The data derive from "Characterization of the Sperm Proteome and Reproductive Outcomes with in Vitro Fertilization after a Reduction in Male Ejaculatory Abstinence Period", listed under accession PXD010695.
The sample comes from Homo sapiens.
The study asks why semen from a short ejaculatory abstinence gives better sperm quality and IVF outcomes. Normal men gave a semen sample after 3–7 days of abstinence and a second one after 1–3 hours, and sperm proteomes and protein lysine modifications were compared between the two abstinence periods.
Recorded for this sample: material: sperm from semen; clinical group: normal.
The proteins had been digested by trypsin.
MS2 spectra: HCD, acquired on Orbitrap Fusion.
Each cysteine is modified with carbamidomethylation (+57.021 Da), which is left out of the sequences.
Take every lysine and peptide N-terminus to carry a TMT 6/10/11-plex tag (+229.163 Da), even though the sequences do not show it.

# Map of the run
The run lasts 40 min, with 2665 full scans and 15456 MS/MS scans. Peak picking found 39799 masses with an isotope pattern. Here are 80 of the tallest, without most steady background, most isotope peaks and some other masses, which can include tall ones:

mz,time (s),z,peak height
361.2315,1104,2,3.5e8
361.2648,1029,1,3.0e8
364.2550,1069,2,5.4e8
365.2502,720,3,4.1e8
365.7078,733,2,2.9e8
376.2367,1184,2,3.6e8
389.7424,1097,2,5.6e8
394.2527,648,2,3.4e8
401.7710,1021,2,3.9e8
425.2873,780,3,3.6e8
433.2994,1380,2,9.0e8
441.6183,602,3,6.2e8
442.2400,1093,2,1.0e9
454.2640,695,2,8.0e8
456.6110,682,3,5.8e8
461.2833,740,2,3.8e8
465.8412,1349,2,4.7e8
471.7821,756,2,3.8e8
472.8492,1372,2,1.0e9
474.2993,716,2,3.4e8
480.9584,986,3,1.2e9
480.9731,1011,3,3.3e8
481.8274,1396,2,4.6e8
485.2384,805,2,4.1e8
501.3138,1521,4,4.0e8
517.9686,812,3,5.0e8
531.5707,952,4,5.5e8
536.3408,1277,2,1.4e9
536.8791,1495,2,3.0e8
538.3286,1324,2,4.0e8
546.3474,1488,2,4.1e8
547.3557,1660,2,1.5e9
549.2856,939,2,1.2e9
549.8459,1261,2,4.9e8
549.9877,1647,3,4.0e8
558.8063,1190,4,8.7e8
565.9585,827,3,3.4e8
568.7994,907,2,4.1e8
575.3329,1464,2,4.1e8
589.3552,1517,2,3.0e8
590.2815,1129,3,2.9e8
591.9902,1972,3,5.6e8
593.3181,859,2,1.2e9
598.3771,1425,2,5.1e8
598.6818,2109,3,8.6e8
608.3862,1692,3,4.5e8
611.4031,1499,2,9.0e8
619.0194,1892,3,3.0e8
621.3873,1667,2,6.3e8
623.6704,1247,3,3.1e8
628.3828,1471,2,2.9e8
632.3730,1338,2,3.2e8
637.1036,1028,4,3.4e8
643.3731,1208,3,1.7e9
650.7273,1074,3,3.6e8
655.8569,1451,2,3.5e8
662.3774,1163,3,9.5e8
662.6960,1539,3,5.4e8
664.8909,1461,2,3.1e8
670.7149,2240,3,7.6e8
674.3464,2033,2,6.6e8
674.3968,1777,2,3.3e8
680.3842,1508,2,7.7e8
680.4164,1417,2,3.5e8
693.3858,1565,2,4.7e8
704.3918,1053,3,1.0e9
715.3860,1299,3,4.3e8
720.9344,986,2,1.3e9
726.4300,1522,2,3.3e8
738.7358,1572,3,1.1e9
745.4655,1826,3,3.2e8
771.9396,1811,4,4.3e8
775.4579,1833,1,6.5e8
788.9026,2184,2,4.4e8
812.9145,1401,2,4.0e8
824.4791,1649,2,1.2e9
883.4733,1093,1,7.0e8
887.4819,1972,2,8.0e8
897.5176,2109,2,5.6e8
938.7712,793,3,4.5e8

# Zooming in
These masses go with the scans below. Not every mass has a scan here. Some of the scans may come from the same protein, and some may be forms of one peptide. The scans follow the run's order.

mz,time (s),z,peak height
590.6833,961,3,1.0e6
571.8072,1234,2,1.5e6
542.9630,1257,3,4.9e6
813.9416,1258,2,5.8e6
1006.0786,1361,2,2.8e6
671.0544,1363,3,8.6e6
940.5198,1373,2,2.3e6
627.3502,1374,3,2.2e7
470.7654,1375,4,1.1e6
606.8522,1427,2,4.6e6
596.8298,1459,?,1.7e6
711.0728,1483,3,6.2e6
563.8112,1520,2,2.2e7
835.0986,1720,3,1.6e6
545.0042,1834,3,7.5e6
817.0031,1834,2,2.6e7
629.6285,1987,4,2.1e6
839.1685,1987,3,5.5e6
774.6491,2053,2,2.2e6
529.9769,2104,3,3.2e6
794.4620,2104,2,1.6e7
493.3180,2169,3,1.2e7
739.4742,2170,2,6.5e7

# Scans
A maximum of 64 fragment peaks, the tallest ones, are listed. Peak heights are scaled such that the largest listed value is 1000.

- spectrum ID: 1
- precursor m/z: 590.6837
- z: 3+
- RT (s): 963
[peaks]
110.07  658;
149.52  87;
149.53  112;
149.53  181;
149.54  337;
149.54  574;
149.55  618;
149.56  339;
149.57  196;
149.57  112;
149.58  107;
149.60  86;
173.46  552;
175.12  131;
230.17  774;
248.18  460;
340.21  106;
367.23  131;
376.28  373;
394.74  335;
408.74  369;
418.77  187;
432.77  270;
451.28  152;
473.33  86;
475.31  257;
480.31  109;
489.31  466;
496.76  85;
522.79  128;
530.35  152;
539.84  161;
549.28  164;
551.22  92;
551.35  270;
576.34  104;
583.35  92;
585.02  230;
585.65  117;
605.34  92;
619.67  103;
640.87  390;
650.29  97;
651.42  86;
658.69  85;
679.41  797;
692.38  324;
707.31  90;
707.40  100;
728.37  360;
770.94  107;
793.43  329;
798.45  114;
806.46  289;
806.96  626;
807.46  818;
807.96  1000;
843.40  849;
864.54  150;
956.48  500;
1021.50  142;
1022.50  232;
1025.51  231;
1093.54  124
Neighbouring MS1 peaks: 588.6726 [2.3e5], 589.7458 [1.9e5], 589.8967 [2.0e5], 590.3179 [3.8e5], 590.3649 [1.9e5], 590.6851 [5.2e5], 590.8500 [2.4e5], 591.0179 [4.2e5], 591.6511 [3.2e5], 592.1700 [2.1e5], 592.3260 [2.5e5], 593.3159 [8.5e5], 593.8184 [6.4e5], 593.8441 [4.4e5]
What it could be:
  KGGYITSN[+0.9840]NK (55%)
  KGGYITSNN[+0.9840]K (40%)
From: Fibrous sheath-interacting protein 2 (FSIP2, Q5CZC0)
Marked peaks (best match): 230.17: tag ion, 376.28: y1+, 432.77: b4++, 480.31: b5-H2O++, 489.31: b5++, 539.84: b6++, 583.35: b7++, 585.02: prec-NH3+++, 605.34: y3+, 640.87: b8++, 692.38: y4+, 793.43: y5+, 864.54: b4+

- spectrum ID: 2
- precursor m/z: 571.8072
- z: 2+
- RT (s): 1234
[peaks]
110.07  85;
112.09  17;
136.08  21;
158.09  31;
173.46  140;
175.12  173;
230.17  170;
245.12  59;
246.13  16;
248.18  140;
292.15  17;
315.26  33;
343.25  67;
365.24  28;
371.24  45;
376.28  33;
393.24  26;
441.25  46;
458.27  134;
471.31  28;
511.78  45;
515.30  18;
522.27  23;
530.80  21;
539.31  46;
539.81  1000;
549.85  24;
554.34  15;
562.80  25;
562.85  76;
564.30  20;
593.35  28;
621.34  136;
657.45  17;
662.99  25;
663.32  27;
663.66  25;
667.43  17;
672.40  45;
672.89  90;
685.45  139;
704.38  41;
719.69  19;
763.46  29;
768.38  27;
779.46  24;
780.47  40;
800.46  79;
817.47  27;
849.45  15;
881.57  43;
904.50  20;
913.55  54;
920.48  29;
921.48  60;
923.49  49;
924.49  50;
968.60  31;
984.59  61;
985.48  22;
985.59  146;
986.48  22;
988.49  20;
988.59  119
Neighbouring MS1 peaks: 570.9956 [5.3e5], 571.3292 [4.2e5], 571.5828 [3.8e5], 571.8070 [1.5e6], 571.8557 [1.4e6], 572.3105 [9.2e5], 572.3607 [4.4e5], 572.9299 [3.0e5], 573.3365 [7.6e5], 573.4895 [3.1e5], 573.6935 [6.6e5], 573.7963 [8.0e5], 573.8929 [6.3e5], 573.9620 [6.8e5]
What it could be:
  YLDM[+15.9949]ISR (90%)
From: Fibrous sheath-interacting protein 2 (FSIP2, Q5CZC0)
Marked peaks: 112.09: immonium R-NH3, 136.08: immonium Y, 158.09: y1-NH3+, 175.12: y1+, 230.17: tag ion, 245.12: y2-NH3+, 365.24: a1+, 393.24: b1+, 458.27: y4-CH4SO+, 522.27: y4+, 539.81: prec-CH4SO++, 562.80: prec-H2O++, 593.35: a3+, 621.34: b3+, 704.38: b4-CH4SO+, 768.38: b4+, 904.50: b6-CH4SO+

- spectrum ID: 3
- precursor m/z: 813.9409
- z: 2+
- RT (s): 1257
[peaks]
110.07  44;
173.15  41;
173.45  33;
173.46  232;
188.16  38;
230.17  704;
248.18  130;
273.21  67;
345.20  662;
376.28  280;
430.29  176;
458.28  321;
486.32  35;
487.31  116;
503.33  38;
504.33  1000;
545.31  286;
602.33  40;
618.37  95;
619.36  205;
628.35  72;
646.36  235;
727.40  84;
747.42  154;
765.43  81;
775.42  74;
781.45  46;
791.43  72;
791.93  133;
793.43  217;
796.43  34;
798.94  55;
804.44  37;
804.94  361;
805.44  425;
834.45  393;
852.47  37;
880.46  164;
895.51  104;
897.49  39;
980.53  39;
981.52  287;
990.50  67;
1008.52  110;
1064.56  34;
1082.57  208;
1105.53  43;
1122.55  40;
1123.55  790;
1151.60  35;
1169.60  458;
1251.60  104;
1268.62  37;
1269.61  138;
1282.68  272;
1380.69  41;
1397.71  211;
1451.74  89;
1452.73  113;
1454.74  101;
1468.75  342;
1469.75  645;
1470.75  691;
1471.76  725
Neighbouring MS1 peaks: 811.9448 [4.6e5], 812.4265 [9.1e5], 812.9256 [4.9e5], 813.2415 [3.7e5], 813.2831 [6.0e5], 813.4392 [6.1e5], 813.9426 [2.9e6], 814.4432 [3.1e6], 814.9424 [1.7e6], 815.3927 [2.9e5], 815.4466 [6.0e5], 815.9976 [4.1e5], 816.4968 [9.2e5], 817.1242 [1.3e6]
What it could be:
  DISTFSQDQK (99%)
From: Fibrous sheath-interacting protein 2 (FSIP2, Q5CZC0)
Marked peaks: 230.17: tag ion, 345.20: b1+, 376.28: y1+, 430.29: a2+, 458.28: b2+, 486.32: y2-H2O+, 487.31: y2-NH3+, 504.33: y2+, 545.31: b3+, 602.33: y3-NH3+, 618.37: a4+, 619.36: y3+, 628.35: b4-H2O+, 646.36: b4+, 747.42: y4+, 765.43: a5+, 775.42: b5-H2O+, 793.43: b5+, 804.94: prec-H2O++, 805.44: prec-NH3++, 834.45: y5+, 852.47: a6+, 880.46: b6+, 980.53: a7+, 981.52: y6+, 990.50: b7-H2O+, 1008.52: b7+, 1064.56: y7-H2O+, 1082.57: y7+, 1105.53: b8-H2O+, 1123.55: b8+, 1151.60: y8-H2O+, 1169.60: y8+, 1251.60: b9+, 1282.68: y9+

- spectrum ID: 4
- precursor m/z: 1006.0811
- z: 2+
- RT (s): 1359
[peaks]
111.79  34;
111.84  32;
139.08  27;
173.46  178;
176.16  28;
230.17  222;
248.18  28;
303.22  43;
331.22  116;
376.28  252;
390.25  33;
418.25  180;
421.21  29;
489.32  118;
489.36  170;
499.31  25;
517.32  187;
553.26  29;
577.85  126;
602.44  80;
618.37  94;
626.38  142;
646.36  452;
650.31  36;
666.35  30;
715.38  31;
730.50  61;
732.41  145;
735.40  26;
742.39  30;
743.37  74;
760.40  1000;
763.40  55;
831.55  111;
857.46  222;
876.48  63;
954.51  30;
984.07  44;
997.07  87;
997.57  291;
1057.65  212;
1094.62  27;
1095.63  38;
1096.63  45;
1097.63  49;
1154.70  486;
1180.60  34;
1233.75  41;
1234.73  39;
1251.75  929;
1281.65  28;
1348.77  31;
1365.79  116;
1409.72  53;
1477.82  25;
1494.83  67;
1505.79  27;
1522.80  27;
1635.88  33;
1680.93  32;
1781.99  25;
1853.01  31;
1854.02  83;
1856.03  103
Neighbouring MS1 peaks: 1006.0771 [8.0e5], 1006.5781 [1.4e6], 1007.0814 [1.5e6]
What it could be:
  TSVENPPPETQILK (99%)
From: Fibrous sheath-interacting protein 2 (FSIP2, Q5CZC0)
Marked peaks: 230.17: tag ion, 303.22: a1+, 331.22: b1+, 376.28: y1+, 390.25: a2+, 418.25: b2+, 421.21: internal PPPE, 489.32: a3+, 489.36: y2+, 499.31: b3-H2O+, 517.32: b3+, 553.26: internal PPETQ, 577.85: y8++, 602.44: y3+, 618.37: a4+, 626.38: y9++, 646.36: b4+, 650.31: internal PPPETQ, 666.35: internal PPETQI, 730.50: y4+, 732.41: a5+, 742.39: b5-H2O+, 743.37: b5-NH3+, 760.40: b5+, 831.55: y5+, 857.46: b6+, 954.51: b7+, 997.07: prec-H2O++, 997.57: prec-NH3++, 1057.65: y7+, 1154.70: y8+, 1180.60: b9+, 1233.75: y9-H2O+, 1234.73: y9-NH3+, 1251.75: y9+, 1281.65: b10+, 1348.77: y10-NH3+, 1365.79: y10+, 1409.72: b11+, 1477.82: y11-NH3+, 1494.83: y11+, 1522.80: b12+, 1635.88: b13+, 1680.93: y13+

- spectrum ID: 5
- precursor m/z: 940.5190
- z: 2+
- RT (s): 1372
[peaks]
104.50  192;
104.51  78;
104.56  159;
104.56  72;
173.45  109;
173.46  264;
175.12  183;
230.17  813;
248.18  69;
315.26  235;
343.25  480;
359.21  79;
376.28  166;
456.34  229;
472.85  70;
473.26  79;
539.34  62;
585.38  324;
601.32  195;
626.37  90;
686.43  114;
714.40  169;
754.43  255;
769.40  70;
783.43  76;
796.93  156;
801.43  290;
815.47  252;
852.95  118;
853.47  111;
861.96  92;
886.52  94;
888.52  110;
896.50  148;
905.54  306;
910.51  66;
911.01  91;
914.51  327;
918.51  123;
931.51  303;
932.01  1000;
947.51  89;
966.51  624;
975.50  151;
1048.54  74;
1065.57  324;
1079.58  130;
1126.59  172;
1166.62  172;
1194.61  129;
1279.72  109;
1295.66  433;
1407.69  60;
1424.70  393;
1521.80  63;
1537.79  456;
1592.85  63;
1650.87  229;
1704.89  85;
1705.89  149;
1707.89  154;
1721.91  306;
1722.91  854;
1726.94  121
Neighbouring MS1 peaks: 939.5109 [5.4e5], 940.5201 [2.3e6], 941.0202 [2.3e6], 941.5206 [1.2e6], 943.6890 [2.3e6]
What it could be:
  ENQLSLPDQSYK (90%)
From: Fibrous sheath-interacting protein 2 (FSIP2, Q5CZC0)
Marked peaks: 230.17: tag ion, 359.21: b1+, 376.28: y1+, 473.26: b2+, 539.34: y2+, 601.32: b3+, 626.37: y3+, 714.40: b4+, 754.43: y4+, 783.43: b5-H2O+, 801.43: b5+, 886.52: a6+, 896.50: b6-H2O+, 914.51: b6+, 931.51: prec-H2O++, 966.51: y6+, 1079.58: y7+, 1126.59: b8+, 1166.62: y8+, 1279.72: y9+, 1521.80: y11+

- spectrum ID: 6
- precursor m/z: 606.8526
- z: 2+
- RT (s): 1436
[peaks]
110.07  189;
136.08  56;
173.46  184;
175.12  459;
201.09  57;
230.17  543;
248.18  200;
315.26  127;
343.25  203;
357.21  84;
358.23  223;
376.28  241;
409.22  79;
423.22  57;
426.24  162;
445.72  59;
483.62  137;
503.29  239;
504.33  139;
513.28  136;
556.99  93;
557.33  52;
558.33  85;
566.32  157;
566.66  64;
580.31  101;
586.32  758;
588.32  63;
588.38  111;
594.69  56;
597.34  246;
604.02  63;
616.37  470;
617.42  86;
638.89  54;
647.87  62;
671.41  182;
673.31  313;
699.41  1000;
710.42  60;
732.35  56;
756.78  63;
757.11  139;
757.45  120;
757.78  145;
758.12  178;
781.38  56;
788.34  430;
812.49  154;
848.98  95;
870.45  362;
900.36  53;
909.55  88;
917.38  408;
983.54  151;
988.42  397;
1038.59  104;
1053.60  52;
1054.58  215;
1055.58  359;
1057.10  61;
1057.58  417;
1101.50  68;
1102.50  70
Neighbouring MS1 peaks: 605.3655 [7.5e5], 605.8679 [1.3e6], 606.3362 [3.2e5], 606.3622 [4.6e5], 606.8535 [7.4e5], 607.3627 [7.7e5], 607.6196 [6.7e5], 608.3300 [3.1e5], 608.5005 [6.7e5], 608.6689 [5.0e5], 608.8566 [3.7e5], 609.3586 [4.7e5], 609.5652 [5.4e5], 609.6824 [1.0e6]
What it could be:
  LCLPPVER (98%)
From: Fibrous sheath-interacting protein 2 (FSIP2, Q5CZC0)
Marked peaks: 175.12: y1+, 230.17: tag ion, 315.26: a1+, 343.25: b1+, 423.22: internal PPVE, 503.29: b2+, 580.31: y5-NH3+, 588.38: a3+, 597.34: y5+, 616.37: b3+, 710.42: y6+, 870.45: y7+, 909.55: b6+, 1038.59: b7+

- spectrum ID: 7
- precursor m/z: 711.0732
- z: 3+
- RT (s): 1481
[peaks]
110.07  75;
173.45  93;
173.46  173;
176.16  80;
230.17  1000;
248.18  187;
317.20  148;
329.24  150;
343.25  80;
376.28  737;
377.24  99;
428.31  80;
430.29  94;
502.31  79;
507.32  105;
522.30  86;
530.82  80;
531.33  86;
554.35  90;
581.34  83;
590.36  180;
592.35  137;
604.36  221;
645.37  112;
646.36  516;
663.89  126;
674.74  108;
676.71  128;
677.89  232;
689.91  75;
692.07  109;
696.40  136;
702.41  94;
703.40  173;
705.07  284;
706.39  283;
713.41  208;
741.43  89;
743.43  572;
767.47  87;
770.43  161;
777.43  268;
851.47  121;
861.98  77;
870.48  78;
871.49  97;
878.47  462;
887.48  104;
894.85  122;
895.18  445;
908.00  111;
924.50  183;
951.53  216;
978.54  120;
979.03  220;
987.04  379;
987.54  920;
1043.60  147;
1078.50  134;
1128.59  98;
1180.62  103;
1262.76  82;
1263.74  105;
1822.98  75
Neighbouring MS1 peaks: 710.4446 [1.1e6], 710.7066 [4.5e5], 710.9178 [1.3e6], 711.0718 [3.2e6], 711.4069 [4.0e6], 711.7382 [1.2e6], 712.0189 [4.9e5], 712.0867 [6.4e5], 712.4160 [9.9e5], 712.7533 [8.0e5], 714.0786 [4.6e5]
What it could be:
  SLTDKGFFANTDK (99%)
From: Fibrous sheath-interacting protein 2 (FSIP2, Q5CZC0)
Marked peaks: 230.17: tag ion, 317.20: b1+, 376.28: y1+, 430.29: b2+, 502.31: b5++, 530.82: b6++, 531.33: b3+, 592.35: y3+, 604.36: b7++, 646.36: b4+, 677.89: b8++, 705.07: prec-H2O+++, 706.39: y4+, 713.41: b9++, 743.43: y9++, 770.43: b10++, 777.43: y5+, 851.47: y11++, 878.47: b12++, 908.00: y12++, 924.50: y6+, 1128.59: y8+

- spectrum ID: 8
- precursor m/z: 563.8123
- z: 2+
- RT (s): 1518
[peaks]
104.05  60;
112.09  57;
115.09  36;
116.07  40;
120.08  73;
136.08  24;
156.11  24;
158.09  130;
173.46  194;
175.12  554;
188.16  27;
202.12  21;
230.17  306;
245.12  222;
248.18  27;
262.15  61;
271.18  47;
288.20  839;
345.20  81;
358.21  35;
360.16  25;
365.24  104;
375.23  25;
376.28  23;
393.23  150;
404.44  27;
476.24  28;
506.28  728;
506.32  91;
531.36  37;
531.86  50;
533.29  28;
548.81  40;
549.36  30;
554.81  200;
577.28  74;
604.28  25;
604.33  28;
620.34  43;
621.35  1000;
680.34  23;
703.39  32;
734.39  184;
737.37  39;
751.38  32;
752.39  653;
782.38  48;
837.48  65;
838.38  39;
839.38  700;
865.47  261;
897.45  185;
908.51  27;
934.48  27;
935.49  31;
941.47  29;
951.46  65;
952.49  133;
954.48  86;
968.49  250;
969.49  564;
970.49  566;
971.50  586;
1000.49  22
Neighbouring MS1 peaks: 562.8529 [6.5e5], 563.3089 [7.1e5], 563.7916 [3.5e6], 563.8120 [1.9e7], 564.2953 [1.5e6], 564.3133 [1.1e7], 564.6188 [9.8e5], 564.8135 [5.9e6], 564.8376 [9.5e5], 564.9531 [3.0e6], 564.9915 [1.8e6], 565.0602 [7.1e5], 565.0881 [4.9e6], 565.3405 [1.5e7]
Compared with scan 2, the neutral mass is about 15.99 Da lighter. The peaks in common include that scan's b1+, b3+ and y1+. Shifted by that mass: that scan's b4+ to 752.39, y4+ to 506.28.
What it could be:
  YLDMISR (99%)
From: Fibrous sheath-interacting protein 2 (FSIP2, Q5CZC0)
Marked peaks: 104.05: immonium M, 112.09: immonium R-NH3, 136.08: immonium Y, 158.09: y1-NH3+, 175.12: y1+, 230.17: tag ion, 245.12: y2-NH3+, 262.15: y2+, 358.21: y3-NH3+, 360.16: internal LDM, 365.24: a1+, 375.23: y3+, 393.23: b1+, 506.28: y4+, 506.32: b2+, 554.81: prec-H2O++, 604.28: y5-NH3+, 621.35: b3+, 734.39: y6+, 752.39: b4+, 837.48: a5+, 865.47: b5+, 934.48: b6-H2O+, 935.49: b6-H2O+ 13C, 952.49: b6+

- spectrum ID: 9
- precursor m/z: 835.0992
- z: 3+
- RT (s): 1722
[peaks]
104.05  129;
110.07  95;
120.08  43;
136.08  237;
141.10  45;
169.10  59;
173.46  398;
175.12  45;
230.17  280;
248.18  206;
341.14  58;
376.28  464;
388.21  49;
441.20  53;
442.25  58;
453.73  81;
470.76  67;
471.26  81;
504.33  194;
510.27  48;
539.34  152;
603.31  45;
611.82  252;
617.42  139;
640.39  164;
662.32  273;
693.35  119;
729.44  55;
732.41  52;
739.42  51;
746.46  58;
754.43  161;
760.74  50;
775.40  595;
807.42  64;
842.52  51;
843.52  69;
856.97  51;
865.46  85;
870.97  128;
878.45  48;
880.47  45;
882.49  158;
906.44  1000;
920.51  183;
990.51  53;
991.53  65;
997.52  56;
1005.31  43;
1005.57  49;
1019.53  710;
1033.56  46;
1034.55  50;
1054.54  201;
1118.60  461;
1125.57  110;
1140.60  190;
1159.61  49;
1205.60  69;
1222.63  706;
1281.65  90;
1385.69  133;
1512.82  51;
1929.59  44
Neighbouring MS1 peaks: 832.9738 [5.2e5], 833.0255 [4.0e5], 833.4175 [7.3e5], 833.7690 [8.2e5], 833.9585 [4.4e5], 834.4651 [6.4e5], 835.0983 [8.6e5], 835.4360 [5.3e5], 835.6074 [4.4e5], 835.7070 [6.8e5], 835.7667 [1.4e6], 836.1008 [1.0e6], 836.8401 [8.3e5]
What it could be:
  TSEDIMLVYPAGDQNTYK (99%)
From: Fibrous sheath-interacting protein 2 (FSIP2, Q5CZC0)
Marked peaks: 104.05: immonium M, 136.08: immonium Y, 141.10: internal PA-CO, 169.10: internal PA, 230.17: tag ion, 341.14: internal PAGD, 376.28: y1+, 539.34: y2+, 603.31: y9-NH3++, 611.82: y9++, 640.39: y3+, 662.32: b4+, 693.35: y10++, 754.43: y4+, 775.40: b5+, 865.46: y5-NH3+, 878.45: a6+, 882.49: y5+, 906.44: b6+, 991.53: a7+, 997.52: y6+, 1019.53: b7+, 1054.54: y7+, 1118.60: b8+, 1125.57: y8+, 1205.60: y9-NH3+, 1222.63: y9+, 1281.65: b9+, 1385.69: y10+

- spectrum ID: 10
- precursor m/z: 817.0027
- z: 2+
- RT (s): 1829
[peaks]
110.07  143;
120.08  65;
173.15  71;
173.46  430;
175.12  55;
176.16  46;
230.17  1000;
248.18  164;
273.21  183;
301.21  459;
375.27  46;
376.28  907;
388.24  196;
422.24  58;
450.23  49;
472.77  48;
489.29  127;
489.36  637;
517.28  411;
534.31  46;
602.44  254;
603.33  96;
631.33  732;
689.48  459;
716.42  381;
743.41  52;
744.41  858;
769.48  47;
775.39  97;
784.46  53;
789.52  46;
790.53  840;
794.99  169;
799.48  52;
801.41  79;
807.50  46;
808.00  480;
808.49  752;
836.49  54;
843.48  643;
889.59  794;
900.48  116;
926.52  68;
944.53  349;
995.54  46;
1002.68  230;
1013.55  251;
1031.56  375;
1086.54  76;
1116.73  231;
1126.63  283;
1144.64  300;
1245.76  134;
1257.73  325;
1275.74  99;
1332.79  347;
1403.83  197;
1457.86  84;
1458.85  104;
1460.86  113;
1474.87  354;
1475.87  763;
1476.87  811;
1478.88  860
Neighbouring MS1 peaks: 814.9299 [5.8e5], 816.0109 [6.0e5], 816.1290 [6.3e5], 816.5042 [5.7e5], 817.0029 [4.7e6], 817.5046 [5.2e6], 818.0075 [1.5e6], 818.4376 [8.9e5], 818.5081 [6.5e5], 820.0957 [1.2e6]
What it could be:
  ASENIVTSILK (99%)
From: Fibrous sheath-interacting protein 2 (FSIP2, Q5CZC0)
Marked peaks: 230.17: tag ion, 273.21: a1+, 301.21: b1+, 376.28: y1+, 388.24: b2+, 489.29: a3+, 489.36: y2+, 517.28: b3+, 602.44: y3+, 603.33: a4+, 631.33: b4+, 689.48: y4+, 716.42: a5+, 744.41: b5+, 790.53: y5+, 808.00: prec-H2O++, 808.49: prec-NH3++, 843.48: b6+, 889.59: y6+, 926.52: b7-H2O+, 944.53: b7+, 1002.68: y7+, 1013.55: b8-H2O+, 1031.56: b8+, 1116.73: y8+, 1126.63: b9-H2O+, 1144.64: b9+, 1245.76: y9+, 1257.73: b10+, 1332.79: y10+

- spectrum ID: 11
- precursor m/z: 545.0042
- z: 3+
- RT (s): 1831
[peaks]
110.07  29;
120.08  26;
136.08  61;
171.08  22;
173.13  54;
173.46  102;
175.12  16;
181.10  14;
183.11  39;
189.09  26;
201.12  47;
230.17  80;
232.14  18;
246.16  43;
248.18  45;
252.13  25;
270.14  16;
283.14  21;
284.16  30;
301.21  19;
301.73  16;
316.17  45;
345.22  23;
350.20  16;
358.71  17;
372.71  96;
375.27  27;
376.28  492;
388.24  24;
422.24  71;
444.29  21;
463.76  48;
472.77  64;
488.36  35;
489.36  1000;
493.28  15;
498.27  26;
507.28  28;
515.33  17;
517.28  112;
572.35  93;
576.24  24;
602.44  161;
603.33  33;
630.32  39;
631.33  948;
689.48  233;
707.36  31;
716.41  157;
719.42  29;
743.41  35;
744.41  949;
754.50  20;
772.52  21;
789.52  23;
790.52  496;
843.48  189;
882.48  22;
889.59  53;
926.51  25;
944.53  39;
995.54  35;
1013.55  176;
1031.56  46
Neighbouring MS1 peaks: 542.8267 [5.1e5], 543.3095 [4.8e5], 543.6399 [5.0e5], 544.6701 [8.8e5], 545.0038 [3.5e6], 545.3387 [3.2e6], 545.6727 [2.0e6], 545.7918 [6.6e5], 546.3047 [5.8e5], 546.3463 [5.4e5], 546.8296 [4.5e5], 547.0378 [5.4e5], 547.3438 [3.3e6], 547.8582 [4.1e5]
The same neutral mass as scan 10, at another charge and at about the same time. Shared peaks include scan 10's b7+, b8+, y1+, y2+, y3+, y4+, y5+ and y6+.
What it could be:
  ASENIVTSILK (99%)
From: Fibrous sheath-interacting protein 2 (FSIP2, Q5CZC0)
Marked peaks: 171.08: internal TS-H2O, 173.13: internal VT-CO, 183.11: internal VT-H2O, 189.09: internal TS, 201.12: internal VT, 230.17: tag ion, 301.21: b1+, 301.73: y3++, 376.28: y1+, 388.24: b2+, 489.36: y2+, 517.28: b3+, 602.44: y3+, 603.33: a4+, 631.33: b4+, 689.48: y4+, 716.41: a5+, 744.41: b5+, 772.52: y5-H2O+, 790.52: y5+, 843.48: b6+, 889.59: y6+, 926.51: b7-H2O+, 944.53: b7+, 1013.55: b8-H2O+, 1031.56: b8+

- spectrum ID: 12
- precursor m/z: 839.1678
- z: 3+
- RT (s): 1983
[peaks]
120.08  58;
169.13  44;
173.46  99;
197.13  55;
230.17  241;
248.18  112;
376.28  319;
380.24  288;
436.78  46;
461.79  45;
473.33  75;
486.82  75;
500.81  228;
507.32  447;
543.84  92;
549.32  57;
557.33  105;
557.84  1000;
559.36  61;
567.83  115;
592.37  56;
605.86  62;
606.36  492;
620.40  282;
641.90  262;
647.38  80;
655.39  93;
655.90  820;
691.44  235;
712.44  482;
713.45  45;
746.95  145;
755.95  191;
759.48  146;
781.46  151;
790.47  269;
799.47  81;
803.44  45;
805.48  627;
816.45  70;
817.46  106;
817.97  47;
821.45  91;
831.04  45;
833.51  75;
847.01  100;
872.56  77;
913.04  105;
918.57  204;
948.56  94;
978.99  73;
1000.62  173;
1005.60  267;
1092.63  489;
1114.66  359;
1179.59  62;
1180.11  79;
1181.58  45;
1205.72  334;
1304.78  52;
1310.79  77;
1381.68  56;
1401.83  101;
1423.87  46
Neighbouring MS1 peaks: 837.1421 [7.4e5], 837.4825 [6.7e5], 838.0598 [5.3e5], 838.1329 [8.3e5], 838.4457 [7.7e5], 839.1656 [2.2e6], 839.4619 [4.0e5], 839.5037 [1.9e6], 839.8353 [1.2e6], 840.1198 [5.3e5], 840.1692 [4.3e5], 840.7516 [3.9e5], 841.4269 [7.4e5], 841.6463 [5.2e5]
What it could be:
  KGDIQNPVLSSINAIMK (99%)
From: Fibrous sheath-interacting protein 2 (FSIP2, Q5CZC0)
Marked peaks: 169.13: internal PV-CO, 197.13: internal PV, 230.17: tag ion, 376.28: y1+, 380.24: b3++, 436.78: b4++, 500.81: b5++, 507.32: y2+, 549.32: b6-NH3++, 557.84: b6++, 606.36: b7++, 620.40: y3+, 647.38: b8-NH3++, 655.90: b8++, 691.44: y4+, 712.44: b9++, 746.95: b10-H2O++, 755.95: b10++, 759.48: b3+, 790.47: b11-H2O++, 799.47: b11++, 805.48: y5+, 847.01: b12-H2O++, 872.56: b4+, 913.04: b13++, 918.57: y6+, 948.56: b14++, 1000.62: b5+, 1005.60: y7+, 1092.63: y8+, 1114.66: b6+, 1205.72: y9+, 1304.78: y10+, 1310.79: b8+, 1401.83: y11+, 1423.87: b9+

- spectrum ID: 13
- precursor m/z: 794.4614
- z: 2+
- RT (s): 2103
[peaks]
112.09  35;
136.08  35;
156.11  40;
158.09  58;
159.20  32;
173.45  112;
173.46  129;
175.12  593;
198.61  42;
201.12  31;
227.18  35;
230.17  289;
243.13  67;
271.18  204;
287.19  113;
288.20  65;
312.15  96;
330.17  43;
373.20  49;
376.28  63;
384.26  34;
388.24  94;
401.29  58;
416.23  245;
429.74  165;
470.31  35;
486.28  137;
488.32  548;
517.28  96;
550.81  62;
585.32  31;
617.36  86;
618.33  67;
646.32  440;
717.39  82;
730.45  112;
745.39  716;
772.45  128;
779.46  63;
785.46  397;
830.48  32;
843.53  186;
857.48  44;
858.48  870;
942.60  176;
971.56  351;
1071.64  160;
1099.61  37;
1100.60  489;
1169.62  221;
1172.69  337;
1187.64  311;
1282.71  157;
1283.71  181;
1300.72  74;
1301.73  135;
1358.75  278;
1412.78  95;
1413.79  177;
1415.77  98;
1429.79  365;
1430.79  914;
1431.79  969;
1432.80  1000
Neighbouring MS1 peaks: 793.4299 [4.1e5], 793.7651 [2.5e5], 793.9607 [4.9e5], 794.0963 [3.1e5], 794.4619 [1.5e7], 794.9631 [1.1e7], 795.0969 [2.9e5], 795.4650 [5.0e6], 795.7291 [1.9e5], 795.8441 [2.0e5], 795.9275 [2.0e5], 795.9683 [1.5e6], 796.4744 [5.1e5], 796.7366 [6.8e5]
What it could be:
  GETEVILESILR (99%)
From: Fibrous sheath-interacting protein 2 (FSIP2, Q5CZC0)
Marked peaks: 112.09: immonium R-NH3, 158.09: y1-NH3+, 175.12: y1+, 201.12: internal SI, 227.18: internal IL, 230.17: tag ion, 243.13: internal LE, 271.18: y2-NH3+, 287.19: b1+, 288.20: y2+, 312.15: internal TEV-H2O, 330.17: internal TEV, 384.26: y3-NH3+, 388.24: a2+, 401.29: y3+, 416.23: b2+, 470.31: y4-H2O+, 488.32: y4+, 517.28: b3+, 617.36: y5+, 618.33: a4+, 646.32: b4+, 717.39: a5+, 730.45: y6+, 745.39: b5+, 785.46: prec-H2O++, 830.48: a6+, 843.53: y7+, 858.48: b6+, 942.60: y8+, 971.56: b7+, 1071.64: y9+, 1100.60: b8+, 1169.62: b9-H2O+, 1172.69: y10+, 1187.64: b9+, 1282.71: b10-H2O+, 1283.71: y11-H2O+, 1300.72: b10+, 1301.73: y11+

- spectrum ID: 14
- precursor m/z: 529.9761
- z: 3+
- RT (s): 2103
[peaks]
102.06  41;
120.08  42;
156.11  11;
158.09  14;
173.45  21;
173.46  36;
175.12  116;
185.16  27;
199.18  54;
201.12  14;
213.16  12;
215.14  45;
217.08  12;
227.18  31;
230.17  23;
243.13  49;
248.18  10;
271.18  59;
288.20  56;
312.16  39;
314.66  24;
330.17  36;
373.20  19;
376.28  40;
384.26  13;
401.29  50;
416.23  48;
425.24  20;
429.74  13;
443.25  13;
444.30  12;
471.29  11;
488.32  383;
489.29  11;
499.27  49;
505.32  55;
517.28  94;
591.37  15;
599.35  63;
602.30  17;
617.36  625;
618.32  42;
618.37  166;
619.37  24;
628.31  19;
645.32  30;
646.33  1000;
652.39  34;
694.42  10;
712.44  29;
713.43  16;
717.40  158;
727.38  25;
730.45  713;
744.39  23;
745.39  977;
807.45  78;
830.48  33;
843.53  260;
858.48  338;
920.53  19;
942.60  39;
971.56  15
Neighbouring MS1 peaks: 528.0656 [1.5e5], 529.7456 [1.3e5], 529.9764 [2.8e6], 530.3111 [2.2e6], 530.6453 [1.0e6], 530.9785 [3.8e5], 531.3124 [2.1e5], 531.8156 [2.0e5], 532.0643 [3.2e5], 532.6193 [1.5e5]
Same neutral mass as scan 13, in a different charge state and at about the same time. Shared peaks include scan 13's y1+, y2+, y3+, y4+, y5+, y6+, y7+ and y8+.
What it could be:
  GETEVILESILR (99%)
From: Fibrous sheath-interacting protein 2 (FSIP2, Q5CZC0)
Marked peaks: 102.06: immonium E, 158.09: y1-NH3+, 175.12: y1+, 185.16: internal VI-CO, 199.18: internal IL-CO, 201.12: internal SI, 213.16: internal VI, 215.14: internal LE-CO, 217.08: internal ES, 227.18: internal IL, 230.17: tag ion, 243.13: internal LE, 271.18: y2-NH3+, 288.20: y2+, 312.16: internal TEV-H2O, 330.17: internal TEV, 384.26: y3-NH3+, 401.29: y3+, 416.23: b2+, 443.25: internal TEVI, 471.29: y4-NH3+, 488.32: y4+, 489.29: a3+, 499.27: b3-H2O+, 517.28: b3+, 599.35: y5-H2O+, 617.36: y5+, 628.31: b4-H2O+, 646.33: b4+, 712.44: y6-H2O+, 717.40: a5+, 727.38: b5-H2O+, 730.45: y6+, 745.39: b5+, 830.48: a6+, 843.53: y7+, 858.48: b6+, 942.60: y8+, 971.56: b7+

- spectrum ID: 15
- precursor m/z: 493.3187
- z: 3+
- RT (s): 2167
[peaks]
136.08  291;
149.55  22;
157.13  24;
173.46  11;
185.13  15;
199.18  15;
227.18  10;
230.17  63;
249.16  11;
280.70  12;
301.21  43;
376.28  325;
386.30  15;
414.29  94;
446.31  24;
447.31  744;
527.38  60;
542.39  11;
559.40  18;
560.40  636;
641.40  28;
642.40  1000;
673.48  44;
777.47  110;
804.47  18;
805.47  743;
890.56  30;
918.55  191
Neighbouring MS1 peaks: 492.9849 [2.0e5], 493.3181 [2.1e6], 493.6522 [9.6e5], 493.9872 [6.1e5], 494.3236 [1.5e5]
What it could be:
  AILDYILAK (99%)
From: Fibrous sheath-interacting protein 2 (FSIP2, Q5CZC0)
Marked peaks: 136.08: immonium Y, 157.13: internal LA-CO, 185.13: internal LA, 199.18: internal IL-CO, 227.18: internal IL, 230.17: tag ion, 280.70: y3++, 301.21: b1+, 376.28: y1+, 386.30: a2+, 414.29: b2+, 447.31: y2+, 527.38: b3+, 542.39: y3-H2O+, 560.40: y3+, 642.40: b4+, 673.48: y4+, 777.47: a5+, 805.47: b5+, 890.56: a6+, 918.55: b6+

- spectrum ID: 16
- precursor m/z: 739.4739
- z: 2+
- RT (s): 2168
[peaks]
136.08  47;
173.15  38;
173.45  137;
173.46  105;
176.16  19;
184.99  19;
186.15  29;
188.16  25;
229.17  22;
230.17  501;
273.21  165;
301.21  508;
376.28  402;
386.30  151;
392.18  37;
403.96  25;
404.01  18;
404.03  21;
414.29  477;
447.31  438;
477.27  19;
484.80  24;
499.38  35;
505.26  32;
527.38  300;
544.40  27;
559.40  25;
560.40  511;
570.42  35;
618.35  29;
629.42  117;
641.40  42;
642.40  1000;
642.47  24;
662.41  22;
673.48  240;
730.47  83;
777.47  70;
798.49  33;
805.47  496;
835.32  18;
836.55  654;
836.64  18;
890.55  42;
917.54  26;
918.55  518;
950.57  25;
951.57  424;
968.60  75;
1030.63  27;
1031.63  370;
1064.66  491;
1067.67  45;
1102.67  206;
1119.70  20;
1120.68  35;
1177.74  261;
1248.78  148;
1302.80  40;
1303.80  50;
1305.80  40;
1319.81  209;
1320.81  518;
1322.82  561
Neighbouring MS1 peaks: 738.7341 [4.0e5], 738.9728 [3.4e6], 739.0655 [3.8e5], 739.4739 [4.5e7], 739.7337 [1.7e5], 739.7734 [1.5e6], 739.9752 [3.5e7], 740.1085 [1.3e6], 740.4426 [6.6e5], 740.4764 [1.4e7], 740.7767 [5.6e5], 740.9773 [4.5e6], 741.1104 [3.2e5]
The same neutral mass as scan 15, in a different charge state and at about the same time. Recurring here: that scan's b3+, b4+, b5+, b6+, y1+, y2+, y3+ and y4+.
What it could be:
  AILDYILAK (99%)
From: Fibrous sheath-interacting protein 2 (FSIP2, Q5CZC0)
Marked peaks: 136.08: immonium Y, 230.17: tag ion, 273.21: a1+, 301.21: b1+, 376.28: y1+, 386.30: a2+, 392.18: internal LDY, 414.29: b2+, 447.31: y2+, 499.38: a3+, 505.26: internal ILDY, 527.38: b3+, 560.40: y3+, 642.40: b4+, 673.48: y4+, 730.47: prec-H2O++, 777.47: a5+, 805.47: b5+, 836.55: y5+, 890.55: a6+, 918.55: b6+, 951.57: y6+, 1031.63: b7+, 1064.66: y7+, 1102.67: b8+, 1177.74: y8+
Apparently also in the isolation window: ILGLGDLGVYGMGIPVGK, charge 3, m/z 739.78; its peaks: 629.42: y4+, 798.49: b6+, 968.60: b8+, 1067.67: b9+

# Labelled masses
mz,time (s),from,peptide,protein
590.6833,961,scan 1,KGGYITSN[+0.9840]NK (site uncertain),FSIP2
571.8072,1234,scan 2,YLDM[+15.9949]ISR,FSIP2
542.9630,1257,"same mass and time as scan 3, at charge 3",DISTFSQDQK,FSIP2
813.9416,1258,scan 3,DISTFSQDQK,FSIP2
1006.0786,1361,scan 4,TSVENPPPETQILK,FSIP2
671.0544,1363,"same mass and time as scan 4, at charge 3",TSVENPPPETQILK,FSIP2
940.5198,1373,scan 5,ENQLSLPDQSYK,FSIP2
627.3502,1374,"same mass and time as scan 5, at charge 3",ENQLSLPDQSYK,FSIP2
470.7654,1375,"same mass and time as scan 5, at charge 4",ENQLSLPDQSYK,FSIP2
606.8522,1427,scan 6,LCLPPVER,FSIP2
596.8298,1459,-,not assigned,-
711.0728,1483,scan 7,SLTDKGFFANTDK,FSIP2
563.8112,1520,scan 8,YLDMISR,FSIP2
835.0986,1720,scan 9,TSEDIMLVYPAGDQNTYK,FSIP2
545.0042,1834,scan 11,ASENIVTSILK,FSIP2
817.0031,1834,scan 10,ASENIVTSILK,FSIP2
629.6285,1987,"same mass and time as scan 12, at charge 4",KGDIQNPVLSSINAIMK,FSIP2
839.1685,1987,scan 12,KGDIQNPVLSSINAIMK,FSIP2
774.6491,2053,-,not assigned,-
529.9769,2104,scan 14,GETEVILESILR,FSIP2
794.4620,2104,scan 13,GETEVILESILR,FSIP2
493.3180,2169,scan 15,AILDYILAK,FSIP2
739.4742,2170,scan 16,AILDYILAK,FSIP2

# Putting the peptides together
- Scans 1, 2, 3, 4, 5, 6, 7, 8, 9, 10, 11, 12, 13, 14, 15 and 16: 12 peptides of Fibrous sheath-interacting protein 2 (FSIP2, Q5CZC0). These scans cover residues 120-129, 207-213, 339-356, 702-713, 1090-1099, 1105-1115, 1327-1339, 1486-1494, 1667-1680, 4684-4691, 5436-5447 and 5484-5500 of its 6907 residues.